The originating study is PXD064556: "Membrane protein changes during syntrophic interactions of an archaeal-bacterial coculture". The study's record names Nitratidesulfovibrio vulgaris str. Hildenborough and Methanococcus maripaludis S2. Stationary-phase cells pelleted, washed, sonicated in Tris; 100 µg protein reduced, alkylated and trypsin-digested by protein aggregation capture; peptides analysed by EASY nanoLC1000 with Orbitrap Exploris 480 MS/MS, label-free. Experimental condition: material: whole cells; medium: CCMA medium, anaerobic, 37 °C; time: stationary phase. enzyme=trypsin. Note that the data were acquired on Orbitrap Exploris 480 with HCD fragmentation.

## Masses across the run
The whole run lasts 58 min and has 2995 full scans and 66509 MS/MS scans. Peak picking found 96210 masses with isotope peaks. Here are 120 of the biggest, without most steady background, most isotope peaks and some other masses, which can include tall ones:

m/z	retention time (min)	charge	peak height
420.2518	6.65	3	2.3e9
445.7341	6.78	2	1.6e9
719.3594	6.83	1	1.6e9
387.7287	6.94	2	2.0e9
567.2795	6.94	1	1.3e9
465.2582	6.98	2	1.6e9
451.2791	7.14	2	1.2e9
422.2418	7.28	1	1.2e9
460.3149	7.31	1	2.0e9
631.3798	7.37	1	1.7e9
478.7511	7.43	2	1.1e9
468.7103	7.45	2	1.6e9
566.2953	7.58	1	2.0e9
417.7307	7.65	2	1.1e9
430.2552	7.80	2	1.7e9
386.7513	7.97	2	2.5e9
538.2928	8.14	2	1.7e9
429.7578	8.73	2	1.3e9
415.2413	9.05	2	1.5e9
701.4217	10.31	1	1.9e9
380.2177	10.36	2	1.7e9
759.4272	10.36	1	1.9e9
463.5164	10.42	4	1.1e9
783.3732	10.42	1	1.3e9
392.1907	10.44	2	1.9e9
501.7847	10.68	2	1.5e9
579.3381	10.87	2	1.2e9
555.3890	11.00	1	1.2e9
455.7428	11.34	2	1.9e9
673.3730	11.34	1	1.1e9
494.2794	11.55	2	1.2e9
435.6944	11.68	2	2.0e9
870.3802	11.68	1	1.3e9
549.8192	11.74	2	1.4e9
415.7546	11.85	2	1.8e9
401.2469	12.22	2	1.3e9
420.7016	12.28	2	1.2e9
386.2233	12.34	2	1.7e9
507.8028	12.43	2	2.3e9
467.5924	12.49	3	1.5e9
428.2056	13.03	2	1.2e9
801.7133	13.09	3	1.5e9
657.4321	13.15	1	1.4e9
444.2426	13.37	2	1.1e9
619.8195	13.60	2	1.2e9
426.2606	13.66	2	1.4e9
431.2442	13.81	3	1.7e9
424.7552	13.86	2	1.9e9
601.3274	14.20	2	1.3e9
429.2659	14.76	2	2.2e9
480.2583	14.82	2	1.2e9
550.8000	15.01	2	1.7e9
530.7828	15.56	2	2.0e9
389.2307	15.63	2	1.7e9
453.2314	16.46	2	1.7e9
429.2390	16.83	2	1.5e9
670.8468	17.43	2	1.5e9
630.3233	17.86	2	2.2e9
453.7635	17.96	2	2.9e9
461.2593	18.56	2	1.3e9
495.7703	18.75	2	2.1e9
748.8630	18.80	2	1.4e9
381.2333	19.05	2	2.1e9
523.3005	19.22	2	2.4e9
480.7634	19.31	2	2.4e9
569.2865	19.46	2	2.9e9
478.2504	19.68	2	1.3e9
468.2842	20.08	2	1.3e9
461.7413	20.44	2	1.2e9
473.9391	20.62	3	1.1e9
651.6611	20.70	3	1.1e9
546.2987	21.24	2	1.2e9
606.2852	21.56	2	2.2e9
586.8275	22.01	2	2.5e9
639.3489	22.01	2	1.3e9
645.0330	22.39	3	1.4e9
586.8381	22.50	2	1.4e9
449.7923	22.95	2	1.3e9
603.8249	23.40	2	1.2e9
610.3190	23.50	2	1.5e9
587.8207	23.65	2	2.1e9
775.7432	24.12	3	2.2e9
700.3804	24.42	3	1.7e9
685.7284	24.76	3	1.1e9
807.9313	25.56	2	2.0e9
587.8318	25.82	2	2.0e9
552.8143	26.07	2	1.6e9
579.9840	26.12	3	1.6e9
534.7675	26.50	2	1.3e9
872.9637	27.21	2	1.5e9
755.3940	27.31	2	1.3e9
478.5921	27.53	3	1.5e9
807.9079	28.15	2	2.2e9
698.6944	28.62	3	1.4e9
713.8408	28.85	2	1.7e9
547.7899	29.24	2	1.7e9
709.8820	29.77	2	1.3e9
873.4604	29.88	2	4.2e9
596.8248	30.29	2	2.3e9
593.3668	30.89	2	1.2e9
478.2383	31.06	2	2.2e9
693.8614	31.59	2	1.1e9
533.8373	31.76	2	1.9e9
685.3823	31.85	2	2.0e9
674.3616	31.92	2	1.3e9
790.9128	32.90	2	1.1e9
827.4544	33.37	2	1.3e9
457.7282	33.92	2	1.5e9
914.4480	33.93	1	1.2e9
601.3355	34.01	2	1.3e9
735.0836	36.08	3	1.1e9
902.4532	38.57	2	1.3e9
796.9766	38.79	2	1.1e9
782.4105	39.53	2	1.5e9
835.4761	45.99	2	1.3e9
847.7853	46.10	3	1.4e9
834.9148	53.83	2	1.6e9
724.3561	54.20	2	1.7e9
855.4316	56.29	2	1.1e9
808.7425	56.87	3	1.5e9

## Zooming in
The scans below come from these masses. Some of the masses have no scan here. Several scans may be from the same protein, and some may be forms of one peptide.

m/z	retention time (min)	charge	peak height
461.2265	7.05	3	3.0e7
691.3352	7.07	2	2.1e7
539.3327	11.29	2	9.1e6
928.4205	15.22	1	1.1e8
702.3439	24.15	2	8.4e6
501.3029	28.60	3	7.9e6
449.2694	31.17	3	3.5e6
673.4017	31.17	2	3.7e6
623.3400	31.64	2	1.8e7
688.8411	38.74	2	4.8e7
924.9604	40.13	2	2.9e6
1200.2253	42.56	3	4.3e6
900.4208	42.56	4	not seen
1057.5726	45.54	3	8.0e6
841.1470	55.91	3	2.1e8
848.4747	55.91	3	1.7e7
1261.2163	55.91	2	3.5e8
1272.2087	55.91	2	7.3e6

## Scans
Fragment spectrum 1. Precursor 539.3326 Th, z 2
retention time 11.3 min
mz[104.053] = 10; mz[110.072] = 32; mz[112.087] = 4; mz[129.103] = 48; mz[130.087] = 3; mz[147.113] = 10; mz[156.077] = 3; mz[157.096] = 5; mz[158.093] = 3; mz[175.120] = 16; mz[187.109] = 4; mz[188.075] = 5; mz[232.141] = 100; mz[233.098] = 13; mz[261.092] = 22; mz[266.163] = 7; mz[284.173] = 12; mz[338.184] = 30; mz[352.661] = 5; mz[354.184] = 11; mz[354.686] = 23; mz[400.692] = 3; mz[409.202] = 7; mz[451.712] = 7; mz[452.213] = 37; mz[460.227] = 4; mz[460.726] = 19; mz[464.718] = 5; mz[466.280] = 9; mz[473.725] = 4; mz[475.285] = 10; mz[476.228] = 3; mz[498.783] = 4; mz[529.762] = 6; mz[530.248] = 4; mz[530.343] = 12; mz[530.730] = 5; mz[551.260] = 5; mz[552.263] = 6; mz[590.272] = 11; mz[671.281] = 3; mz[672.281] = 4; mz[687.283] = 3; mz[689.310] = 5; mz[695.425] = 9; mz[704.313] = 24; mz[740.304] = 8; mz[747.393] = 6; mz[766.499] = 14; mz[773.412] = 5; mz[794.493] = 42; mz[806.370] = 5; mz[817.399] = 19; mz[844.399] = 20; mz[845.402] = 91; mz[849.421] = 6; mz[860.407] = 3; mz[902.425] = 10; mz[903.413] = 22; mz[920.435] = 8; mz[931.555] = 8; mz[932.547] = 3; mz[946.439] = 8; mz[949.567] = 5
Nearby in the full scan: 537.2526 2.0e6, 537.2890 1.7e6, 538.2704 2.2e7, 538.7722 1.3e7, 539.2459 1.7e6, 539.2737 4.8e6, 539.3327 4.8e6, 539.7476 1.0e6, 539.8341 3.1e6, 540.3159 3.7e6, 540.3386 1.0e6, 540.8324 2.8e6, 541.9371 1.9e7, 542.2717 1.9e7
Candidates, best first:
1. RPNLTLVHK, 0.90
Protein: isocitrate dehydrogenase (NADP(+)) (icd, Q72EU1, Nitratidesulfovibrio vulgaris)
Matched peaks:
| m/z | ion |
|---|---|
| 147.113 | y1 |
| 284.173 | y2 |
| 695.425 | b6 |
| 794.493 | b7 |
| 931.555 | b8 |
| 466.280 | b8 2+ |
| 129.103 | y1-H2O |
| 130.087 | y1-NH3 |
| 266.163 | y2-H2O |
| 232.141 | b4-H2O 2+ |
| 766.499 | a7 |
| 110.072 | Imm-H |
| 112.087 | Imm-R-NH3 |
Likely also present: MEINHDYR (2+, m/z 539.25): y1 175.120, b2 261.092, y2 338.184, y4 590.272, y5 704.313, b6 740.304, y6 817.399, y7 946.439

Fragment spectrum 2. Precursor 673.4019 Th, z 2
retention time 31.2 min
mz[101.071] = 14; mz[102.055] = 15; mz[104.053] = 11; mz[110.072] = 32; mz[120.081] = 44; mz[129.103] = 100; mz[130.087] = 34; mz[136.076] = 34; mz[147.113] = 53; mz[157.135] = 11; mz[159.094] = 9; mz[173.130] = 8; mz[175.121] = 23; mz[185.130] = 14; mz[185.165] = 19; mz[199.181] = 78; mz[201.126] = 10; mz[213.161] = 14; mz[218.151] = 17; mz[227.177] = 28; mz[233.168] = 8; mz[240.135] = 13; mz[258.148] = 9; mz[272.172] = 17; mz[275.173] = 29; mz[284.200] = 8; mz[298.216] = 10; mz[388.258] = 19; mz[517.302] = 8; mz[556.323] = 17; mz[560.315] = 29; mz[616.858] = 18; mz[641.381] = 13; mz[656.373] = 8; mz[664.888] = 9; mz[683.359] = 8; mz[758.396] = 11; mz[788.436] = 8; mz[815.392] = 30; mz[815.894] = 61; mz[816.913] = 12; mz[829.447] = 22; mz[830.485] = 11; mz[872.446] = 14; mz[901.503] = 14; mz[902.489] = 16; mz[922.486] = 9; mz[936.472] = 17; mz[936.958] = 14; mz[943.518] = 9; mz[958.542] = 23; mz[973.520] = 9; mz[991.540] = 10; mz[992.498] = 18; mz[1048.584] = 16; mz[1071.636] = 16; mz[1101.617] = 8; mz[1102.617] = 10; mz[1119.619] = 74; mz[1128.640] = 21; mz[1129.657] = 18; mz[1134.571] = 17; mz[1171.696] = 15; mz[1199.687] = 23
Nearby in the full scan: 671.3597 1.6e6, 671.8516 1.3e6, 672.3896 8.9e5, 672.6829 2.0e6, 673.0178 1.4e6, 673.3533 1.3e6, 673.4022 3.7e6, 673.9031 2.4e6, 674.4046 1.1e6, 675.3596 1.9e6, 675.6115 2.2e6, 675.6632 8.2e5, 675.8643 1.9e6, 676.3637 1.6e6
Candidates, best first:
1. LIAFLRDELGAK, 0.99
Protein: isocitrate dehydrogenase (NADP(+)) (icd, Q72EU1, Nitratidesulfovibrio vulgaris)
Matched peaks:
| m/z | ion |
|---|---|
| 147.113 | y1 |
| 218.151 | y2 |
| 275.173 | y3 |
| 388.258 | y4 |
| 517.302 | y5 |
| 788.436 | y7 |
| 1048.584 | y9 |
| 1119.619 | y10 |
| 560.315 | y10 2+ |
| 616.858 | y11 2+ |
| 227.177 | b2 |
| 298.216 | b3 |
| 958.542 | b8 |
| 1071.636 | b9 |
| 1128.640 | b10 |
| 1199.687 | b11 |
| 129.103 | y1-H2O |
| 130.087 | y1-NH3 |
| 201.126 | y2-NH3 |
| 258.148 | y3-NH3 |
| 1101.617 | y10-H2O |
| 199.181 | a2 |
| 1171.696 | a11 |
| 664.888 | p-NH3 2+ |
| 157.135 | int. IA-CO |
| 185.130 | int. IA |
| 102.055 | Imm-E |
| 120.081 | Imm-F |
| 1102.617 | y10-H2O iso1 |

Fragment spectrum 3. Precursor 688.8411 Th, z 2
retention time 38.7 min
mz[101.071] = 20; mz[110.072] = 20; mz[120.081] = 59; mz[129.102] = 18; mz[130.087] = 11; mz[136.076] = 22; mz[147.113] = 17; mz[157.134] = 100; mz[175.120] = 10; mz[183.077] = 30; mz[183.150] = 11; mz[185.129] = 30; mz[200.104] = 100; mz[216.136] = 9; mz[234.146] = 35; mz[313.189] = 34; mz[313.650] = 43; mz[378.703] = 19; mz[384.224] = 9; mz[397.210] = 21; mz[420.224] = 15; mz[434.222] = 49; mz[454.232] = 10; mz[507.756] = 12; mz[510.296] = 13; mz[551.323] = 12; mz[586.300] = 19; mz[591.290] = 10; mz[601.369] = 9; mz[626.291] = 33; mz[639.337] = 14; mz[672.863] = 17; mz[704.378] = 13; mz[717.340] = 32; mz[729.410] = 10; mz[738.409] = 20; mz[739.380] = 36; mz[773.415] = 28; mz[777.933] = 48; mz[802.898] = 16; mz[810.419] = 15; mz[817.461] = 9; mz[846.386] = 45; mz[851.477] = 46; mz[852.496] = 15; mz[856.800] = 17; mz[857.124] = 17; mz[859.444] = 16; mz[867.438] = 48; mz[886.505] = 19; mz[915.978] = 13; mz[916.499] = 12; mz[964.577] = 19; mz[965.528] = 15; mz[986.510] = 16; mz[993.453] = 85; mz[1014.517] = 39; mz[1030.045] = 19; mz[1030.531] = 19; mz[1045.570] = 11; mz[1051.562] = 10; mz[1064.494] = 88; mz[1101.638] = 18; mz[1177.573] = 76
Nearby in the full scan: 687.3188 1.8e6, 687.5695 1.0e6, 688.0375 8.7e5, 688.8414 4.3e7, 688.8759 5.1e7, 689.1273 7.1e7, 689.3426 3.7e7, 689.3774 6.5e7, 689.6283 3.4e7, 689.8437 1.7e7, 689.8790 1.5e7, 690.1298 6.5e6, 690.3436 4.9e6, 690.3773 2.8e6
Candidates, best first:
1. AQLAFEMFTYR, 0.99
Protein: Acetate kinase (ackA, Q726S6, Nitratidesulfovibrio vulgaris)
Matched peaks:
| m/z | ion |
|---|---|
| 175.120 | y1 |
| 586.300 | y4 |
| 717.340 | y5 |
| 846.386 | y6 |
| 993.453 | y7 |
| 1064.494 | y8 |
| 1177.573 | y9 |
| 200.104 | b2 |
| 313.189 | b3 |
| 384.224 | b4 |
| 183.077 | b2-NH3 |
| 101.071 | Imm-Q |
| 120.081 | Imm-F |
| 136.076 | Imm-Y |
Likely also present: ALPQREDIQFPINEHLIVELYSK (4+, m/z 688.88): y1 147.113, b2 185.129, y2 234.146, y3 397.210, y4 510.296, y5 639.337, y6 738.409, b7 810.419, y8 964.577, b9 1051.562, y9 1101.638

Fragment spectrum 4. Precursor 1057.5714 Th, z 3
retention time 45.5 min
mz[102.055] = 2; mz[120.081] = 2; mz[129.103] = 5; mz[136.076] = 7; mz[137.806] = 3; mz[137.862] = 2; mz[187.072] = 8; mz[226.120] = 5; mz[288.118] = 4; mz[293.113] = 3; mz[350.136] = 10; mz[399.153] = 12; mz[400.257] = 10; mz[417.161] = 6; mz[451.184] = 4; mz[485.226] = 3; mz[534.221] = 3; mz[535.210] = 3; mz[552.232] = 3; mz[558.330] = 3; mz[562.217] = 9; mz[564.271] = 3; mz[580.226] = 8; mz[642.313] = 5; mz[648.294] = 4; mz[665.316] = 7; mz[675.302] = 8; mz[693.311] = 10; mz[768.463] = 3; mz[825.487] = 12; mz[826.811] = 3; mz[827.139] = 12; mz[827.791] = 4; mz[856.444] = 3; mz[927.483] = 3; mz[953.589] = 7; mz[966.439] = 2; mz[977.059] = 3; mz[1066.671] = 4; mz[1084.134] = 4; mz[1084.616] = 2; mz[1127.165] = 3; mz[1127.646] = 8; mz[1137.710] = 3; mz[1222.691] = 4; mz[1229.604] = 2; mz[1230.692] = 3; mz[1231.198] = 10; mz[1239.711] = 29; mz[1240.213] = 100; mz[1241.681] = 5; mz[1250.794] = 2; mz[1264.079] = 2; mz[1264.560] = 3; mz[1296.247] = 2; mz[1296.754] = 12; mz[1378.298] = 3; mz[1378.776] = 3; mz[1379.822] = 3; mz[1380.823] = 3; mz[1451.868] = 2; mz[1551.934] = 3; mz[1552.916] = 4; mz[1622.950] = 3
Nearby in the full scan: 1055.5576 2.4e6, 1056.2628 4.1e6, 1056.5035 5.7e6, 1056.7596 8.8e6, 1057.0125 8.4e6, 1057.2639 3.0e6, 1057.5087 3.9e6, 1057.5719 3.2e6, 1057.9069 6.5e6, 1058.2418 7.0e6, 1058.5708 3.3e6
Candidates, best first:
1. ETGEYLPQSTLDTLATAELAIKGPLGTPVGK, 0.99
Protein: isocitrate dehydrogenase (NADP(+)) (icd, Q72EU1, Nitratidesulfovibrio vulgaris)
Matched peaks:
| m/z | ion |
|---|---|
| 400.257 | y4 |
| 558.330 | y6 |
| 768.463 | y8 |
| 825.487 | y9 |
| 953.589 | y10 |
| 1066.671 | y11 |
| 1137.710 | y12 |
| 1250.794 | y13 |
| 1379.822 | y14 |
| 1551.934 | y16 |
| 1622.950 | y17 |
| 1239.711 | y25 2+ |
| 1296.247 | y26 2+ |
| 288.118 | b3 |
| 417.161 | b4 |
| 580.226 | b5 |
| 693.311 | b6 |
| 129.103 | y1-H2O |
| 1230.692 | y25-H2O 2+ |
| 1231.198 | y25-NH3 2+ |
| 399.153 | b4-H2O |
| 562.217 | b5-H2O |
| 675.302 | b6-H2O |
| 102.055 | a1 |
| 552.232 | a5 |
| 665.316 | a6 |
| 350.136 | int. GEY |
| 451.184 | int. TGEY |
| 642.313 | int. PQSTLD |
| 136.076 | Imm-Y |
| 1380.823 | y14 iso1 |

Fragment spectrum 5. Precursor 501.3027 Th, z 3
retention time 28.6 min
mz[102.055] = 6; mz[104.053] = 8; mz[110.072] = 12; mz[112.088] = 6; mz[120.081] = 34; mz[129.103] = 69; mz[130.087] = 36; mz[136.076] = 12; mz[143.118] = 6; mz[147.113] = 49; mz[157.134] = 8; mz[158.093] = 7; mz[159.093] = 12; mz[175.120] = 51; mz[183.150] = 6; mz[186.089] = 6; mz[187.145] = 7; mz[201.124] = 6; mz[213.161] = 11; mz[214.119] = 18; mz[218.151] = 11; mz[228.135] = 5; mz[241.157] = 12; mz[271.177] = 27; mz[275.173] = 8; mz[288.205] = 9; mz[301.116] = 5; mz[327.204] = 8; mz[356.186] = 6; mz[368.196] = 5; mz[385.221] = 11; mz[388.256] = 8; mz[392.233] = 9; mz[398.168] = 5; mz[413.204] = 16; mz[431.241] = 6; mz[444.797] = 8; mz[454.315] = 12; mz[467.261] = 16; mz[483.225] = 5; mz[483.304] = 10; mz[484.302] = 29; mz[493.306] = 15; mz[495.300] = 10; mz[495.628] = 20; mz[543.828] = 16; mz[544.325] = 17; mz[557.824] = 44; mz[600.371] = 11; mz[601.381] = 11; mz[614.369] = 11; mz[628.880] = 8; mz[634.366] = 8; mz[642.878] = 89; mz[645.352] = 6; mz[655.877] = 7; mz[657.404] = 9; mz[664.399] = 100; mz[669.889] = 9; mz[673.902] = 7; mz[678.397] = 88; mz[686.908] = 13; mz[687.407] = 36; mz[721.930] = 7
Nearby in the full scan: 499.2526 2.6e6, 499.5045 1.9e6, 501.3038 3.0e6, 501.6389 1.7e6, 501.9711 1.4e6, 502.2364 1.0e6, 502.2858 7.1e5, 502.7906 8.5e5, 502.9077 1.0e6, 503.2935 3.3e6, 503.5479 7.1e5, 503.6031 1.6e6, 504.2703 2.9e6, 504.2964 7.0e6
Relative to scan 2, this peptide measures about 156.10 Da heavier. Recurring here: that scan's y1, y2, y3 and y4. Moved by the same mass: that scan's b3 to 454.315 (b4 here).
Candidates, best first:
1. RLIAFLRDELGAK, 0.99
Protein: isocitrate dehydrogenase (NADP(+)) (icd, Q72EU1, Nitratidesulfovibrio vulgaris)
Matched peaks:
| m/z | ion |
|---|---|
| 147.113 | y1 |
| 218.151 | y2 |
| 275.173 | y3 |
| 388.256 | y4 |
| 454.315 | b4 |
| 601.381 | b5 |
| 493.306 | b8 2+ |
| 557.824 | b9 2+ |
| 614.369 | b10 2+ |
| 642.878 | b11 2+ |
| 678.397 | b12 2+ |
| 129.103 | y1-H2O |
| 130.087 | y1-NH3 |
| 201.124 | y2-NH3 |
| 664.399 | y12-H2O 2+ |
| 484.302 | b8-H2O 2+ |
| 634.366 | b11-NH3 2+ |
| 669.889 | b12-NH3 2+ |
| 495.300 | p-H2O 3+ |
| 495.628 | p-NH3 3+ |
| 385.221 | int. LRD |
| 102.055 | Imm-E |
| 112.088 | Imm-R-NH3 |
| 120.081 | Imm-F |

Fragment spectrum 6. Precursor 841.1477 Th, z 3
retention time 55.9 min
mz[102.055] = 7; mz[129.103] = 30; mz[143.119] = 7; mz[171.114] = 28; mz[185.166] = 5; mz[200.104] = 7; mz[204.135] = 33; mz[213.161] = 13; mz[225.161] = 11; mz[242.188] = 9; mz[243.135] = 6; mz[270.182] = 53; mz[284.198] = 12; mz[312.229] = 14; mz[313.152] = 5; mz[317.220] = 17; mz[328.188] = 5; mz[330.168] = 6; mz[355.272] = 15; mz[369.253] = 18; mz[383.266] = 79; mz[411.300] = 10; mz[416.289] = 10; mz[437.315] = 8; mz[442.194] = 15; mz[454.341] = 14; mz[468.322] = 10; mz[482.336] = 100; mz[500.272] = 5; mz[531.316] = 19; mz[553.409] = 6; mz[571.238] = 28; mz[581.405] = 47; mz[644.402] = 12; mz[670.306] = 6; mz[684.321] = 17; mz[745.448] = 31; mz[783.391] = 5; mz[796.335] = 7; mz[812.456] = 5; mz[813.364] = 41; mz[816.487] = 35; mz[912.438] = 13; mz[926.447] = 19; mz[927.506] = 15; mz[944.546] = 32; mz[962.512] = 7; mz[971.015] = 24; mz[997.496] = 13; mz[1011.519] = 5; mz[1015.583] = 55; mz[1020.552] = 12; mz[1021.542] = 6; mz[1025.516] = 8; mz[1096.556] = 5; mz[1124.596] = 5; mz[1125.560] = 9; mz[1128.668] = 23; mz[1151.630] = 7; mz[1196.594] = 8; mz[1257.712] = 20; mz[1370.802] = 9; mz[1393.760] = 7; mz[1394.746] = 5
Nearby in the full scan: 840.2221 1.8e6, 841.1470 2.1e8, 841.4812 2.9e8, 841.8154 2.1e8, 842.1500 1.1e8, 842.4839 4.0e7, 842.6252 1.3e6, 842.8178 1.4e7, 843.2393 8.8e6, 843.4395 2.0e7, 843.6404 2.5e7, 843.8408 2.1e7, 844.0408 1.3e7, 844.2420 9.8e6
Candidates, best first:
1. VAVLVVPTNEELEIAQATLDVLKG, 0.99
Protein: Acetate kinase (ackA, Q726S6, Nitratidesulfovibrio vulgaris)
Matched peaks:
| m/z | ion |
|---|---|
| 204.135 | y2 |
| 317.220 | y3 |
| 416.289 | y4 |
| 531.316 | y5 |
| 644.402 | y6 |
| 745.448 | y7 |
| 816.487 | y8 |
| 944.546 | y9 |
| 1015.583 | y10 |
| 1128.668 | y11 |
| 1257.712 | y12 |
| 1370.802 | y13 |
| 971.015 | y18 2+ |
| 1020.552 | y19 2+ |
| 171.114 | b2 |
| 270.182 | b3 |
| 383.266 | b4 |
| 482.336 | b5 |
| 581.405 | b6 |
| 1151.630 | b11 |
| 1393.760 | b13 |
| 962.512 | y18-NH3 2+ |
| 143.119 | a2 |
| 242.188 | a3 |
| 355.272 | a4 |
| 454.341 | a5 |
| 553.409 | a6 |
| 185.166 | int. VL-CO |
| 200.104 | int. AQ |
| 213.161 | int. VL |
| 243.135 | int. EL |
| 284.198 | int. AVL |
| 312.229 | int. VLV |
| 313.152 | int. PTN |
| 328.188 | int. LDV |
| 330.168 | int. TLD |
| 411.300 | int. VLVV |
| 442.194 | int. PTNE |
| 571.238 | int. PTNEE |
| 684.321 | int. PTNEEL |
| 102.055 | Imm-E |

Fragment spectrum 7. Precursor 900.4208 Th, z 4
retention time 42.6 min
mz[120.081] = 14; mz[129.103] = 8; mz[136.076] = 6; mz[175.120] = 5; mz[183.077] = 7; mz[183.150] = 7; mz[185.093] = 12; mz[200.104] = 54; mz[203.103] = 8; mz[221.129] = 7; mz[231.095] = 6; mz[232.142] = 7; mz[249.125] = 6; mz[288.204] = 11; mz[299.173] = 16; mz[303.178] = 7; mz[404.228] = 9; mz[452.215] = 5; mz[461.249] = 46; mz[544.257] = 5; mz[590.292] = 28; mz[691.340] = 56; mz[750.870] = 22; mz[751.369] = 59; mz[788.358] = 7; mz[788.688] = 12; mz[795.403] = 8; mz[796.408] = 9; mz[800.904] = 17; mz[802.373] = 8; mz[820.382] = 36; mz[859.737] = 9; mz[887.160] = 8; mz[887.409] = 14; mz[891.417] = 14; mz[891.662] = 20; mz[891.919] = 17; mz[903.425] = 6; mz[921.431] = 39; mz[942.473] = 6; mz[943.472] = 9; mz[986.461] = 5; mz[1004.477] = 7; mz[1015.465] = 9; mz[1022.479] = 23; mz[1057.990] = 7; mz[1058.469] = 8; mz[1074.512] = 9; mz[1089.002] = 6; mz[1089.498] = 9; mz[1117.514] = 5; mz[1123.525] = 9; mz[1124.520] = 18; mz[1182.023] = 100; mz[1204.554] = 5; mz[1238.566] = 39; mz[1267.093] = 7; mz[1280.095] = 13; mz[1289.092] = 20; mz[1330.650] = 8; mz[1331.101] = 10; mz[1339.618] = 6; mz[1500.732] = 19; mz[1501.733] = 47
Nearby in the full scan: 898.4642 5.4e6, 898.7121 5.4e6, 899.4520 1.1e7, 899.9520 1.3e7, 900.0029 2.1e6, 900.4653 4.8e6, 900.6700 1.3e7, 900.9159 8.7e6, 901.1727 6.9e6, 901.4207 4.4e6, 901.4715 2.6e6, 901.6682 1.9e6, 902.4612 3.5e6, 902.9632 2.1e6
Candidates, best first:
1. FTEGGFREWGYEVARDEFADLTTTETEGTAGR, 0.99
Protein: isocitrate dehydrogenase (NADP(+)) (icd, Q72EU1, Nitratidesulfovibrio vulgaris)
Matched peaks:
| m/z | ion |
|---|---|
| 175.120 | y1 |
| 232.142 | y2 |
| 303.178 | y3 |
| 404.228 | y4 |
| 461.249 | y5 |
| 590.292 | y6 |
| 691.340 | y7 |
| 820.382 | y8 |
| 921.431 | y9 |
| 1022.479 | y10 |
| 1123.525 | y11 |
| 1074.512 | y29 3+ |
| 1117.514 | y30 3+ |
| 249.125 | b2 |
| 1015.465 | b17 2+ |
| 1089.002 | b18 2+ |
| 1124.520 | b19 2+ |
| 1182.023 | b20 2+ |
| 788.358 | b20 3+ |
| 1238.566 | b21 2+ |
| 1289.092 | b22 2+ |
| 859.737 | b22 3+ |
| 1339.618 | b23 2+ |
| 802.373 | y8-H2O |
| 903.425 | y9-H2O |
| 452.215 | y9-H2O 2+ |
| 1004.477 | y10-H2O |
| 1280.095 | b22-H2O 2+ |
| 1331.101 | b23-NH3 2+ |
| 221.129 | a2 |
| 185.093 | int. TT-H2O |
| 203.103 | int. TT |
| 120.081 | Imm-F |
| 136.076 | Imm-Y |
| 788.688 | b20 3+ iso1 |
| 1089.498 | b18 2+ iso1 |

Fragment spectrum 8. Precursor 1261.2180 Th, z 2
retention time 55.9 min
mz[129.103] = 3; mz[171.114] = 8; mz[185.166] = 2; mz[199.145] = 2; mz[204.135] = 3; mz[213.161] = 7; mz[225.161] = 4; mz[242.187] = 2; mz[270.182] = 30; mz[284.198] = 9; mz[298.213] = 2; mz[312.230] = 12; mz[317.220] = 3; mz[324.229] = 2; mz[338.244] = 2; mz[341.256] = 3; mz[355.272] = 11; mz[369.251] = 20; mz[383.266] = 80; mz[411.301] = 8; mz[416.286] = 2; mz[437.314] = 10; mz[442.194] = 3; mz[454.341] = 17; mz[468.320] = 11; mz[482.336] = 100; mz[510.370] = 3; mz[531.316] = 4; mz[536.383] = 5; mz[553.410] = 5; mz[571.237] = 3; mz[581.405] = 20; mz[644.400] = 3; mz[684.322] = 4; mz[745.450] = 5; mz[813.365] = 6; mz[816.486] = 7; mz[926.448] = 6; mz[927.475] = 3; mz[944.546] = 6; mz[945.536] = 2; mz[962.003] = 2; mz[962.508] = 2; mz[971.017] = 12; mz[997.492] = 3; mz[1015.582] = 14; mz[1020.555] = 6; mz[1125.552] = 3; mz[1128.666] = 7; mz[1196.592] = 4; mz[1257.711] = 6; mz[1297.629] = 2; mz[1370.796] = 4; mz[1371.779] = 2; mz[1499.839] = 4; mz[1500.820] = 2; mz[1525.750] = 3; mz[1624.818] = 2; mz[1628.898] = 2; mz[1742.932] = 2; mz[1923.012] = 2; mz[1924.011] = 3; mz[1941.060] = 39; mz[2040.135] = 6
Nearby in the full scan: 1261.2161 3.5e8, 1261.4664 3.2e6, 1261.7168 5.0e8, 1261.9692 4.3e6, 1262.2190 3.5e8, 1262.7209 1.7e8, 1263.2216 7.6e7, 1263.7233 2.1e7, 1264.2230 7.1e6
The same neutral mass as scan 6, in a different charge state and at about the same time. Shared peaks include scan 6's y8, y9, y10, y11, y12, y13, y18 2+ and y19 2+.
Candidates, best first:
1. VAVLVVPTNEELEIAQATLDVLKG, 0.99
Protein: Acetate kinase (ackA, Q726S6, Nitratidesulfovibrio vulgaris)
Matched peaks:
| m/z | ion |
|---|---|
| 204.135 | y2 |
| 317.220 | y3 |
| 416.286 | y4 |
| 531.316 | y5 |
| 644.400 | y6 |
| 745.450 | y7 |
| 816.486 | y8 |
| 944.546 | y9 |
| 1015.582 | y10 |
| 1128.666 | y11 |
| 1257.711 | y12 |
| 1370.796 | y13 |
| 1499.839 | y14 |
| 1742.932 | y16 |
| 971.017 | y18 2+ |
| 1020.555 | y19 2+ |
| 171.114 | b2 |
| 270.182 | b3 |
| 383.266 | b4 |
| 482.336 | b5 |
| 581.405 | b6 |
| 1923.012 | y18-H2O |
| 1924.011 | y18-NH3 |
| 962.003 | y18-H2O 2+ |
| 962.508 | y18-NH3 2+ |
| 242.187 | a3 |
| 355.272 | a4 |
| 454.341 | a5 |
| 553.410 | a6 |
| 185.166 | int. VL-CO |
| 199.145 | int. VV |
| 213.161 | int. VL |
| 284.198 | int. AVL |
| 312.230 | int. VLV |
| 341.256 | int. VLK |
| 411.301 | int. VLVV |
| 442.194 | int. PTNE |
| 571.237 | int. PTNEE |
| 684.322 | int. PTNEEL |

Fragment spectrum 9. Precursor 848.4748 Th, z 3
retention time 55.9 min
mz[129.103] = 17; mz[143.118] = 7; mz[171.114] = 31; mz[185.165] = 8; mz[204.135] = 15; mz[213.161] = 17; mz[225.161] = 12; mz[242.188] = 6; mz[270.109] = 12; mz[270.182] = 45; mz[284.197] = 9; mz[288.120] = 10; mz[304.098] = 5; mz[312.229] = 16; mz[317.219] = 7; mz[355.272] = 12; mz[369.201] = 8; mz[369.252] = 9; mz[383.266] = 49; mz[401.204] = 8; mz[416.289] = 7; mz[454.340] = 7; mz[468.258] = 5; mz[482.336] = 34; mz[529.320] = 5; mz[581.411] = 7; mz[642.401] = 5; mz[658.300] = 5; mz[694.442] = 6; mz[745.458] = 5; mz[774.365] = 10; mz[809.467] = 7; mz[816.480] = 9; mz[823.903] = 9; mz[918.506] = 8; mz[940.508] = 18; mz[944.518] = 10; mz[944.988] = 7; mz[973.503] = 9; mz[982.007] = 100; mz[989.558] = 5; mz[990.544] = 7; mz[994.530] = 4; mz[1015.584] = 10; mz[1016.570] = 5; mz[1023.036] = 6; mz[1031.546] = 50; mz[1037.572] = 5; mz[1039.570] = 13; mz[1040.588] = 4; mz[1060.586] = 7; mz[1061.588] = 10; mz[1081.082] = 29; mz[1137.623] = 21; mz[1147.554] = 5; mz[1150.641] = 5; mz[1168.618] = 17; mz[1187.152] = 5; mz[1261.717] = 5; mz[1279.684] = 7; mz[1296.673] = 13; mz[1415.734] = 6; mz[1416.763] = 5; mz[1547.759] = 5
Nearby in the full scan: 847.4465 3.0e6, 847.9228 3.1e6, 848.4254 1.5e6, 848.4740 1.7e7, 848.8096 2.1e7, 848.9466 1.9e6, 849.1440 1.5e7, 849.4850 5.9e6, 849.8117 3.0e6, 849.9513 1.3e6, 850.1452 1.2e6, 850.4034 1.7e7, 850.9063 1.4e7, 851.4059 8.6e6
Relative to scan 8, the neutral mass is about 21.98 Da heavier. Recurring here: that scan's b5, b6, y2, y3, y4, y7, y8 and y10. Shifted by that mass, divided by the ion's charge: that scan's y12 to 1279.684, y18 2+ to 982.007, y19 2+ to 1031.546.
Candidates, best first:
1. VAVLVVPTNEELEIAQATLDVLKG and a sodium ion in place of a proton (+21.982 Da), position not fixed by the fragments, 0.90
Protein: Acetate kinase (ackA, Q726S6, Nitratidesulfovibrio vulgaris)
Matched peaks:
| m/z | ion |
|---|---|
| 204.135 | y2 |
| 317.219 | y3 |
| 416.289 | y4 |
| 745.458 | y7 |
| 816.480 | y8 |
| 1015.584 | y10 |
| 1279.684 | y12 |
| 982.007 | y18 2+ |
| 1031.546 | y19 2+ |
| 1081.082 | y20 2+ |
| 1137.623 | y21 2+ |
| 1187.152 | y22 2+ |
| 171.114 | b2 |
| 270.182 | b3 |
| 383.266 | b4 |
| 482.336 | b5 |
| 581.411 | b6 |
| 1415.734 | b13 |
| 973.503 | y18-NH3 2+ |
| 1023.036 | y19-NH3 2+ |
| 143.118 | a2 |
| 242.188 | a3 |
| 355.272 | a4 |
| 454.340 | a5 |
| 185.165 | int. VL-CO |
| 213.161 | int. VL |
| 284.197 | int. AVL |
| 312.229 | int. VLV |
| 401.204 | int. ATLD |

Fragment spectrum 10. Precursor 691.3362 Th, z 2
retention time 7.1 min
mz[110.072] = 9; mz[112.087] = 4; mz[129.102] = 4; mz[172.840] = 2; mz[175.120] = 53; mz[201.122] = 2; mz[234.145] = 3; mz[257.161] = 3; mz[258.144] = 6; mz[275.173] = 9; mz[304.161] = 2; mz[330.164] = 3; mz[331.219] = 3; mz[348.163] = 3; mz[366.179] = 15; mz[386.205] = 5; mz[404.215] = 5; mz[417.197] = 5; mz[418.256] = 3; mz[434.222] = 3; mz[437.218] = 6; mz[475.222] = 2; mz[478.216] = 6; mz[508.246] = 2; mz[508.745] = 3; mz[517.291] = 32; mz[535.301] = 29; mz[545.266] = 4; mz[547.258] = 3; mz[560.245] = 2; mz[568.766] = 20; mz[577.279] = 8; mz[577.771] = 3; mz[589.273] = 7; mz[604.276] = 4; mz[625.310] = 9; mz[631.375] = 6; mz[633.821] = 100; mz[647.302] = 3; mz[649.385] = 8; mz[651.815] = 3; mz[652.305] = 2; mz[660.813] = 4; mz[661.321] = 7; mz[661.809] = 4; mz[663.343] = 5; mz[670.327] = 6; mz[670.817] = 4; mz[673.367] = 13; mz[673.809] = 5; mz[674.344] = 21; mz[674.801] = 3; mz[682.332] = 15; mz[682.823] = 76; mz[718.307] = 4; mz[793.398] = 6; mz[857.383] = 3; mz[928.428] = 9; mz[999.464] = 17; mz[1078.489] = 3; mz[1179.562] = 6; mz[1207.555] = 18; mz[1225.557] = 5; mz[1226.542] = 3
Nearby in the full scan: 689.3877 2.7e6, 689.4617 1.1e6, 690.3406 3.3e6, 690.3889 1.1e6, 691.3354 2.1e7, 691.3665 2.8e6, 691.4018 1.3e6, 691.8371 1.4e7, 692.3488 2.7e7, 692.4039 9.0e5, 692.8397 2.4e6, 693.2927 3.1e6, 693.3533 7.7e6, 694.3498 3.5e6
Candidates, best first:
1. DLHAARENGNER, 0.99
Protein: Acetate kinase (ackA, Q726S6, Nitratidesulfovibrio vulgaris)
Matched peaks:
| m/z | ion |
|---|---|
| 175.120 | y1 |
| 304.161 | y2 |
| 475.222 | y4 |
| 589.273 | y5 |
| 718.307 | y6 |
| 508.745 | y9 2+ |
| 577.279 | y10 2+ |
| 633.821 | y11 2+ |
| 366.179 | b3 |
| 437.218 | b4 |
| 508.246 | b5 |
| 793.398 | b7 |
| 1078.489 | b10 |
| 1207.555 | b11 |
| 604.276 | b11 2+ |
| 857.383 | y7-NH3 |
| 928.428 | y8-NH3 |
| 999.464 | y9-NH3 |
| 568.766 | y10-NH3 2+ |
| 625.310 | y11-NH3 2+ |
| 348.163 | b3-H2O |
| 201.122 | a2 |
| 682.332 | p-H2O 2+ |
| 682.823 | p-NH3 2+ |
| 110.072 | Imm-H |
| 112.087 | Imm-R-NH3 |

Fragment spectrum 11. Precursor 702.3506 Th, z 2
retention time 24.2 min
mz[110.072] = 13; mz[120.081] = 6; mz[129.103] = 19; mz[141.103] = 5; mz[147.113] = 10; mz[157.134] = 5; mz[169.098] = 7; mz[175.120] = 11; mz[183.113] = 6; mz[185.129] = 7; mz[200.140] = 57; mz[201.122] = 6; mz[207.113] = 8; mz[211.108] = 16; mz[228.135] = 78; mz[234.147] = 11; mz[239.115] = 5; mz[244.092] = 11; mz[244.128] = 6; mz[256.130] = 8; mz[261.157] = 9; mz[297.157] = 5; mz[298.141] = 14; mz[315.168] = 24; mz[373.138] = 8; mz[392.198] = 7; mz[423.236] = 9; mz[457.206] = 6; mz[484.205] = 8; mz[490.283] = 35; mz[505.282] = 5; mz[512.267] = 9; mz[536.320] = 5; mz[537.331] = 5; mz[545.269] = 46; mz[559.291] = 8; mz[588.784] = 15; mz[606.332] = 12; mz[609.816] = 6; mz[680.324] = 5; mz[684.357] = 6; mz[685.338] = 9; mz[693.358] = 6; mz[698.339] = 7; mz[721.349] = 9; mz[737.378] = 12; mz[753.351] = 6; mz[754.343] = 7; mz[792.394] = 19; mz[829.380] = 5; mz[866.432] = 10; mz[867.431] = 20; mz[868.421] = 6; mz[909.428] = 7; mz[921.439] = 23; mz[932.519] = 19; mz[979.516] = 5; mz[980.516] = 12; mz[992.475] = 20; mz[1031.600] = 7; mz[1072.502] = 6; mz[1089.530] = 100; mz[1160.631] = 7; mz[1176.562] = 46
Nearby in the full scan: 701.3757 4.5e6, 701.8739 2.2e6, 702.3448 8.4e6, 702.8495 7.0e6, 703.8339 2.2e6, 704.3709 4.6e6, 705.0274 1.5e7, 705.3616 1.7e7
Candidates, best first:
1. NLSPAEADTLMNK, 0.99
Protein: Acetate kinase (ackA, Q726S6, Nitratidesulfovibrio vulgaris)
Matched peaks:
| m/z | ion |
|---|---|
| 147.113 | y1 |
| 261.157 | y2 |
| 392.198 | y3 |
| 505.282 | y4 |
| 606.332 | y5 |
| 792.394 | y7 |
| 921.439 | y8 |
| 992.475 | y9 |
| 1089.530 | y10 |
| 545.269 | y10 2+ |
| 1176.562 | y11 |
| 588.784 | y11 2+ |
| 228.135 | b2 |
| 315.168 | b3 |
| 129.103 | y1-H2O |
| 244.128 | y2-NH3 |
| 1072.502 | y10-NH3 |
| 211.108 | b2-NH3 |
| 297.157 | b3-H2O |
| 298.141 | b3-NH3 |
| 200.140 | a2 |
| 141.103 | int. PA-CO |
| 169.098 | int. PA |
| 183.113 | int. LS-H2O |
| 201.122 | int. LS |
| 256.130 | int. SPA |
| 484.205 | int. PAEAD |
Likely also present: LATHILAFEGDSK (2+, m/z 701.38): b2 185.129, y2 234.147, b4 423.236, b5 536.320, y8 866.432, y9 979.516

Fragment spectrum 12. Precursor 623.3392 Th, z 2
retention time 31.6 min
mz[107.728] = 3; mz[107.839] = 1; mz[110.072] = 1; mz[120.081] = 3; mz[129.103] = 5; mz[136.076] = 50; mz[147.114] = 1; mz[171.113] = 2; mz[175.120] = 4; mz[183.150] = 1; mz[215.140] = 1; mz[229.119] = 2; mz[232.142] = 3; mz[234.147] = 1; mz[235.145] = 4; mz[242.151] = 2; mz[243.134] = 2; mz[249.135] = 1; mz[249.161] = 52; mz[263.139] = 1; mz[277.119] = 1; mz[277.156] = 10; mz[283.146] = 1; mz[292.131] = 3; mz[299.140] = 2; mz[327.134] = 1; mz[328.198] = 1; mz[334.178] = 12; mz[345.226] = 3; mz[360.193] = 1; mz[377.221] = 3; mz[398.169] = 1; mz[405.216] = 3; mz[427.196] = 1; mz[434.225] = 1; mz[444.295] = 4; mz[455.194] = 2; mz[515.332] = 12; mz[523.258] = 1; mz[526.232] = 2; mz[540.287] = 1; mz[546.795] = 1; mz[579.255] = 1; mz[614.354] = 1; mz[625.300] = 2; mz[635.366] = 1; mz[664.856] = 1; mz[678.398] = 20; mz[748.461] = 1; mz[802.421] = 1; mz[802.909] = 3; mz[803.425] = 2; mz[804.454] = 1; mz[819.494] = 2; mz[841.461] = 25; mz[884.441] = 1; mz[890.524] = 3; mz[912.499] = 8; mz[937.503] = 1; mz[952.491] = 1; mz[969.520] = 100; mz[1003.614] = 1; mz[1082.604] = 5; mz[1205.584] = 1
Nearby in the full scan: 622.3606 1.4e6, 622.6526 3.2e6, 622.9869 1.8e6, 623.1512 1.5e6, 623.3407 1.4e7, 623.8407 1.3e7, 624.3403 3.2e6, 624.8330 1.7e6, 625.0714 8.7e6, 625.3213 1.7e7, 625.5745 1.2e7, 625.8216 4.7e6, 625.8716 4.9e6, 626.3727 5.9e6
Candidates, best first:
1. YIGAYYAVLGR, 0.99
Protein: Acetate kinase (ackA, Q726S6, Nitratidesulfovibrio vulgaris)
Matched peaks:
| m/z | ion |
|---|---|
| 175.120 | y1 |
| 232.142 | y2 |
| 345.226 | y3 |
| 444.295 | y4 |
| 515.332 | y5 |
| 678.398 | y6 |
| 841.461 | y7 |
| 912.499 | y8 |
| 969.520 | y9 |
| 1082.604 | y10 |
| 277.156 | b2 |
| 334.178 | b3 |
| 405.216 | b4 |
| 328.198 | y3-NH3 |
| 952.491 | y9-NH3 |
| 249.161 | a2 |
| 377.221 | a4 |
| 171.113 | int. IG |
| 242.151 | int. IGA |
| 292.131 | int. GAY |
| 299.140 | int. YY-CO |
| 327.134 | int. YY |
| 455.194 | int. GAYY |
| 136.076 | Imm-Y |

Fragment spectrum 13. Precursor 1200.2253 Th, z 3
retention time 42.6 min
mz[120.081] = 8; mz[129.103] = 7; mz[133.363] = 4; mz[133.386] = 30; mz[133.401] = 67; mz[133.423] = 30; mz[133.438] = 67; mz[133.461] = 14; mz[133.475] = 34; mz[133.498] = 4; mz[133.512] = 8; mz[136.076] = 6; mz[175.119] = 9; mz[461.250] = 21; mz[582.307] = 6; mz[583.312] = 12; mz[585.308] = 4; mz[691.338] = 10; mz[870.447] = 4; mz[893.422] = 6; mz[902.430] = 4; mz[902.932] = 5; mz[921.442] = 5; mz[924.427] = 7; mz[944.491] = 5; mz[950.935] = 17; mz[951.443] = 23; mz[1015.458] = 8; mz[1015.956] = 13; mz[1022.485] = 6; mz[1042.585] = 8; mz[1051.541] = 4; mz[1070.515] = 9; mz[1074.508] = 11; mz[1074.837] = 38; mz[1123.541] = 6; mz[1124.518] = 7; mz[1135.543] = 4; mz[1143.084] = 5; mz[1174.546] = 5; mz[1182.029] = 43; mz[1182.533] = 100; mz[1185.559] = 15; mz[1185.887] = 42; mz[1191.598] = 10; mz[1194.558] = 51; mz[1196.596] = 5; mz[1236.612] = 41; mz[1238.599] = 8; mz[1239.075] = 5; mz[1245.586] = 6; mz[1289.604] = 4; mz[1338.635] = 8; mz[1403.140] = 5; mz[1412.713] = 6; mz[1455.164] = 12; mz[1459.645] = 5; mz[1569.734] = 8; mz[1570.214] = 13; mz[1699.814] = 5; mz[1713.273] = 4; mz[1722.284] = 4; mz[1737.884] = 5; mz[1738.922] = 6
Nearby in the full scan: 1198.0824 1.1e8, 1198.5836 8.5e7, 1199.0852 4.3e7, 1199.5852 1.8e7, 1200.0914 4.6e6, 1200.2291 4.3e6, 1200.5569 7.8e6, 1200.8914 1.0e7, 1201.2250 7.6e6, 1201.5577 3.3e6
The same neutral mass as scan 7, in a different charge state and at about the same time. Recurring here: scan 7's b20 2+, y1, y5, y7, y9, y10, y11 and y29 3+.
Candidates, best first:
1. FTEGGFREWGYEVARDEFADLTTTETEGTAGR, 0.90
Protein: isocitrate dehydrogenase (NADP(+)) (icd, Q72EU1, Nitratidesulfovibrio vulgaris)
Matched peaks:
| m/z | ion |
|---|---|
| 175.119 | y1 |
| 461.250 | y5 |
| 691.338 | y7 |
| 921.442 | y9 |
| 1022.485 | y10 |
| 1123.541 | y11 |
| 1236.612 | y12 |
| 1569.734 | y15 |
| 1070.515 | y20 2+ |
| 1074.508 | y29 3+ |
| 924.427 | b8 |
| 1459.645 | b12 |
| 893.422 | b15 2+ |
| 950.935 | b16 2+ |
| 1015.458 | b17 2+ |
| 1124.518 | b19 2+ |
| 1182.029 | b20 2+ |
| 1194.558 | p-NH3 3+ |
| 120.081 | Imm-F |
| 136.076 | Imm-Y |
| 951.443 | b16 2+ iso1 |
| 1015.956 | b17 2+ iso1 |
| 1074.837 | y29 3+ iso1 |
| 1182.533 | b20 2+ iso1 |

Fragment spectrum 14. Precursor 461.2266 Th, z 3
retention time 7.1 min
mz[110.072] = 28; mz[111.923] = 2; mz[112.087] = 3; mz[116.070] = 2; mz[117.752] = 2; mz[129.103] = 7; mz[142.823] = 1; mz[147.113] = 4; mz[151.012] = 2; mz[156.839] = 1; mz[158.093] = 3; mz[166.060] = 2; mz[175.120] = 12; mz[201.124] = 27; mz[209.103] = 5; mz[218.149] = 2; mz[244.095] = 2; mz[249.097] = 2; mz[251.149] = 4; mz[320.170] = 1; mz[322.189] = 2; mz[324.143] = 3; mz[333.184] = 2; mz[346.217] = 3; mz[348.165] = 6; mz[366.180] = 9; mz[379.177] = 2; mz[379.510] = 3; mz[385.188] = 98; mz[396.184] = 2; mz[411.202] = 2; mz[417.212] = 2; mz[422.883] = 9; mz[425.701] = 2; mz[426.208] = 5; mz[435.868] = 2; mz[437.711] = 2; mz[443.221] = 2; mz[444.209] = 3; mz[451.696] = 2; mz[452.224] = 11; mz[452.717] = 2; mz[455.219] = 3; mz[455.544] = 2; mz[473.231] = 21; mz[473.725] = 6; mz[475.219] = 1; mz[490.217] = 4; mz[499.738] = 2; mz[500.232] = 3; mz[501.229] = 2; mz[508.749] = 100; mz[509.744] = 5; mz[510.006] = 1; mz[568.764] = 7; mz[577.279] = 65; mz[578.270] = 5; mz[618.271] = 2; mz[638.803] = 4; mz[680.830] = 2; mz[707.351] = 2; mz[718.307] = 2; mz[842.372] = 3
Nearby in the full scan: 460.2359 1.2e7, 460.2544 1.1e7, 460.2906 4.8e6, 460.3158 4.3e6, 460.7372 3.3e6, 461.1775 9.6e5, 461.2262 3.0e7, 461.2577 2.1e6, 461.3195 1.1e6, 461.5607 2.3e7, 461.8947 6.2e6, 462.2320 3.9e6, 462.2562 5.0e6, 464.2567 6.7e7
The same neutral mass as scan 10, at another charge and at about the same time. The peaks in common include scan 10's b3, y1, y6, y9 2+ and y10 2+.
Candidates, best first:
1. DLHAARENGNER, 0.99
Protein: Acetate kinase (ackA, Q726S6, Nitratidesulfovibrio vulgaris)
Matched peaks:
| m/z | ion |
|---|---|
| 175.120 | y1 |
| 718.307 | y6 |
| 437.711 | y7 2+ |
| 473.231 | y8 2+ |
| 508.749 | y9 2+ |
| 577.279 | y10 2+ |
| 385.188 | y10 3+ |
| 422.883 | y11 3+ |
| 366.180 | b3 |
| 158.093 | y1-NH3 |
| 500.232 | y9-NH3 2+ |
| 568.764 | y10-NH3 2+ |
| 348.165 | b3-H2O |
| 473.725 | b9-H2O 2+ |
| 201.124 | a2 |
| 455.219 | p-H2O 3+ |
| 209.103 | int. HA |
| 244.095 | int. EN |
| 251.149 | int. LH |
| 322.189 | int. LHA |
| 110.072 | Imm-H |
| 112.087 | Imm-R-NH3 |

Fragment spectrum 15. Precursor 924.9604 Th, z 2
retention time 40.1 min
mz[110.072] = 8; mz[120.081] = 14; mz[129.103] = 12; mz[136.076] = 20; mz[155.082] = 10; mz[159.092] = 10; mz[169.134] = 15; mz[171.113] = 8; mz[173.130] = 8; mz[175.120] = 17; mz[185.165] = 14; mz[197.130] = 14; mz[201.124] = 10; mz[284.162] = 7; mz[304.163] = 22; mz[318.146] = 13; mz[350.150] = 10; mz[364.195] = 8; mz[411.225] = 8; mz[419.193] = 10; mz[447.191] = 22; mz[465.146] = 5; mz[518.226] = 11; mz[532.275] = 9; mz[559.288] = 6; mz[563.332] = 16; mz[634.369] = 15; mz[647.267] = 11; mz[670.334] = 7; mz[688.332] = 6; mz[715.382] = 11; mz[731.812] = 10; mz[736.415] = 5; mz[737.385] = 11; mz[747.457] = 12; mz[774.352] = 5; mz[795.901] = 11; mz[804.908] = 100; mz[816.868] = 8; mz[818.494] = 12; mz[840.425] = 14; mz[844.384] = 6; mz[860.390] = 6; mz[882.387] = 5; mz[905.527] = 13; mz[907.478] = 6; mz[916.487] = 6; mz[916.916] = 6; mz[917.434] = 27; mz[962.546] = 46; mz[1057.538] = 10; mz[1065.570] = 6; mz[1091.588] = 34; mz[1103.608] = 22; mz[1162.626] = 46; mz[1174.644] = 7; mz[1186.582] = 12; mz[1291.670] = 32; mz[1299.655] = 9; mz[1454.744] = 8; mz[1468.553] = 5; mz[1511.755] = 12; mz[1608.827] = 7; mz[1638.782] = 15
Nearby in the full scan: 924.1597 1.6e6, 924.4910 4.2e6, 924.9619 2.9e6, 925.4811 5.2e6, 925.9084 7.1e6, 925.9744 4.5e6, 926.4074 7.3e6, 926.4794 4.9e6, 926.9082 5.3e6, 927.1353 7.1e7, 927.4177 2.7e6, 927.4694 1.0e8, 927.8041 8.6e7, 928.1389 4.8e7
Candidates, best first:
1. TVYWIEGDGIGPEVWK, 0.90
Protein: isocitrate dehydrogenase (NADP(+)) (icd, Q72EU1, Nitratidesulfovibrio vulgaris)
Matched peaks:
| m/z | ion |
|---|---|
| 715.382 | y6 |
| 1057.538 | y10 |
| 1186.582 | y11 |
| 1299.655 | y12 |
| 201.124 | b2 |
| 129.103 | y1-H2O |
| 173.130 | a2 |
| 136.076 | Imm-Y |
| 159.092 | Imm-W |
Likely also present: LGAPGYEAEGSALAGFLAR (2+, m/z 925.48): b2 171.113, y1 175.120, b6 559.288, y5 563.332, y6 634.369, b7 688.332, y7 747.457, y8 818.494, y9 905.527, y10 962.546, y11 1091.588, y12 1162.626, y13 1291.670, y14 1454.744, y15 1511.755

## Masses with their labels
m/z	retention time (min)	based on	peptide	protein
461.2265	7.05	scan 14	DLHAARENGNER	ackA
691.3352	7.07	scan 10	DLHAARENGNER	ackA
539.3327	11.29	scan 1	RPNLTLVHK	icd
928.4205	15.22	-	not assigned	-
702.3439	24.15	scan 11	NLSPAEADTLMNK	ackA
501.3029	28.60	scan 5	RLIAFLRDELGAK	icd
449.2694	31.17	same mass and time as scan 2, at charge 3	LIAFLRDELGAK	icd
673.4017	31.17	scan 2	LIAFLRDELGAK	icd
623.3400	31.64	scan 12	YIGAYYAVLGR	ackA
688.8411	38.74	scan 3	AQLAFEMFTYR	ackA
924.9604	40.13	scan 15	TVYWIEGDGIGPEVWK	icd
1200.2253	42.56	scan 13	FTEGGFREWGYEVARDEFADLTTTETEGTAGR	icd
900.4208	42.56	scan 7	FTEGGFREWGYEVARDEFADLTTTETEGTAGR	icd
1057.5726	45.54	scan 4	ETGEYLPQSTLDTLATAELAIKGPLGTPVGK	icd
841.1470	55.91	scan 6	VAVLVVPTNEELEIAQATLDVLKG	ackA
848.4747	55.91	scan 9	VAVLVVPTNEELEIAQATLDVLKG, carrying a sodium ion in place of a proton (+21.982 Da) at an undetermined site	ackA
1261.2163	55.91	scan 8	VAVLVVPTNEELEIAQATLDVLKG	ackA
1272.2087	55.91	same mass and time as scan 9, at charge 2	VAVLVVPTNEELEIAQATLDVLKG + a sodium ion in place of a proton (+21.982 Da) (site open)	ackA

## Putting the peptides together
- Scans 1, 2, 4, 5, 7, 13 and 15: 6 peptides of isocitrate dehydrogenase (NADP(+)) (icd, Q72EU1, Nitratidesulfovibrio vulgaris). These scans cover residues 4-19, 53-83, 148-160, 193-201 and 207-238 of its 380 residues.
- Scans 3, 6, 8, 9, 10, 11, 12 and 14: 5 peptides of Acetate kinase (ackA, Q726S6, Nitratidesulfovibrio vulgaris). These scans cover residues 262-274, 289-311, 315-325 and 379-402 of its 402 residues.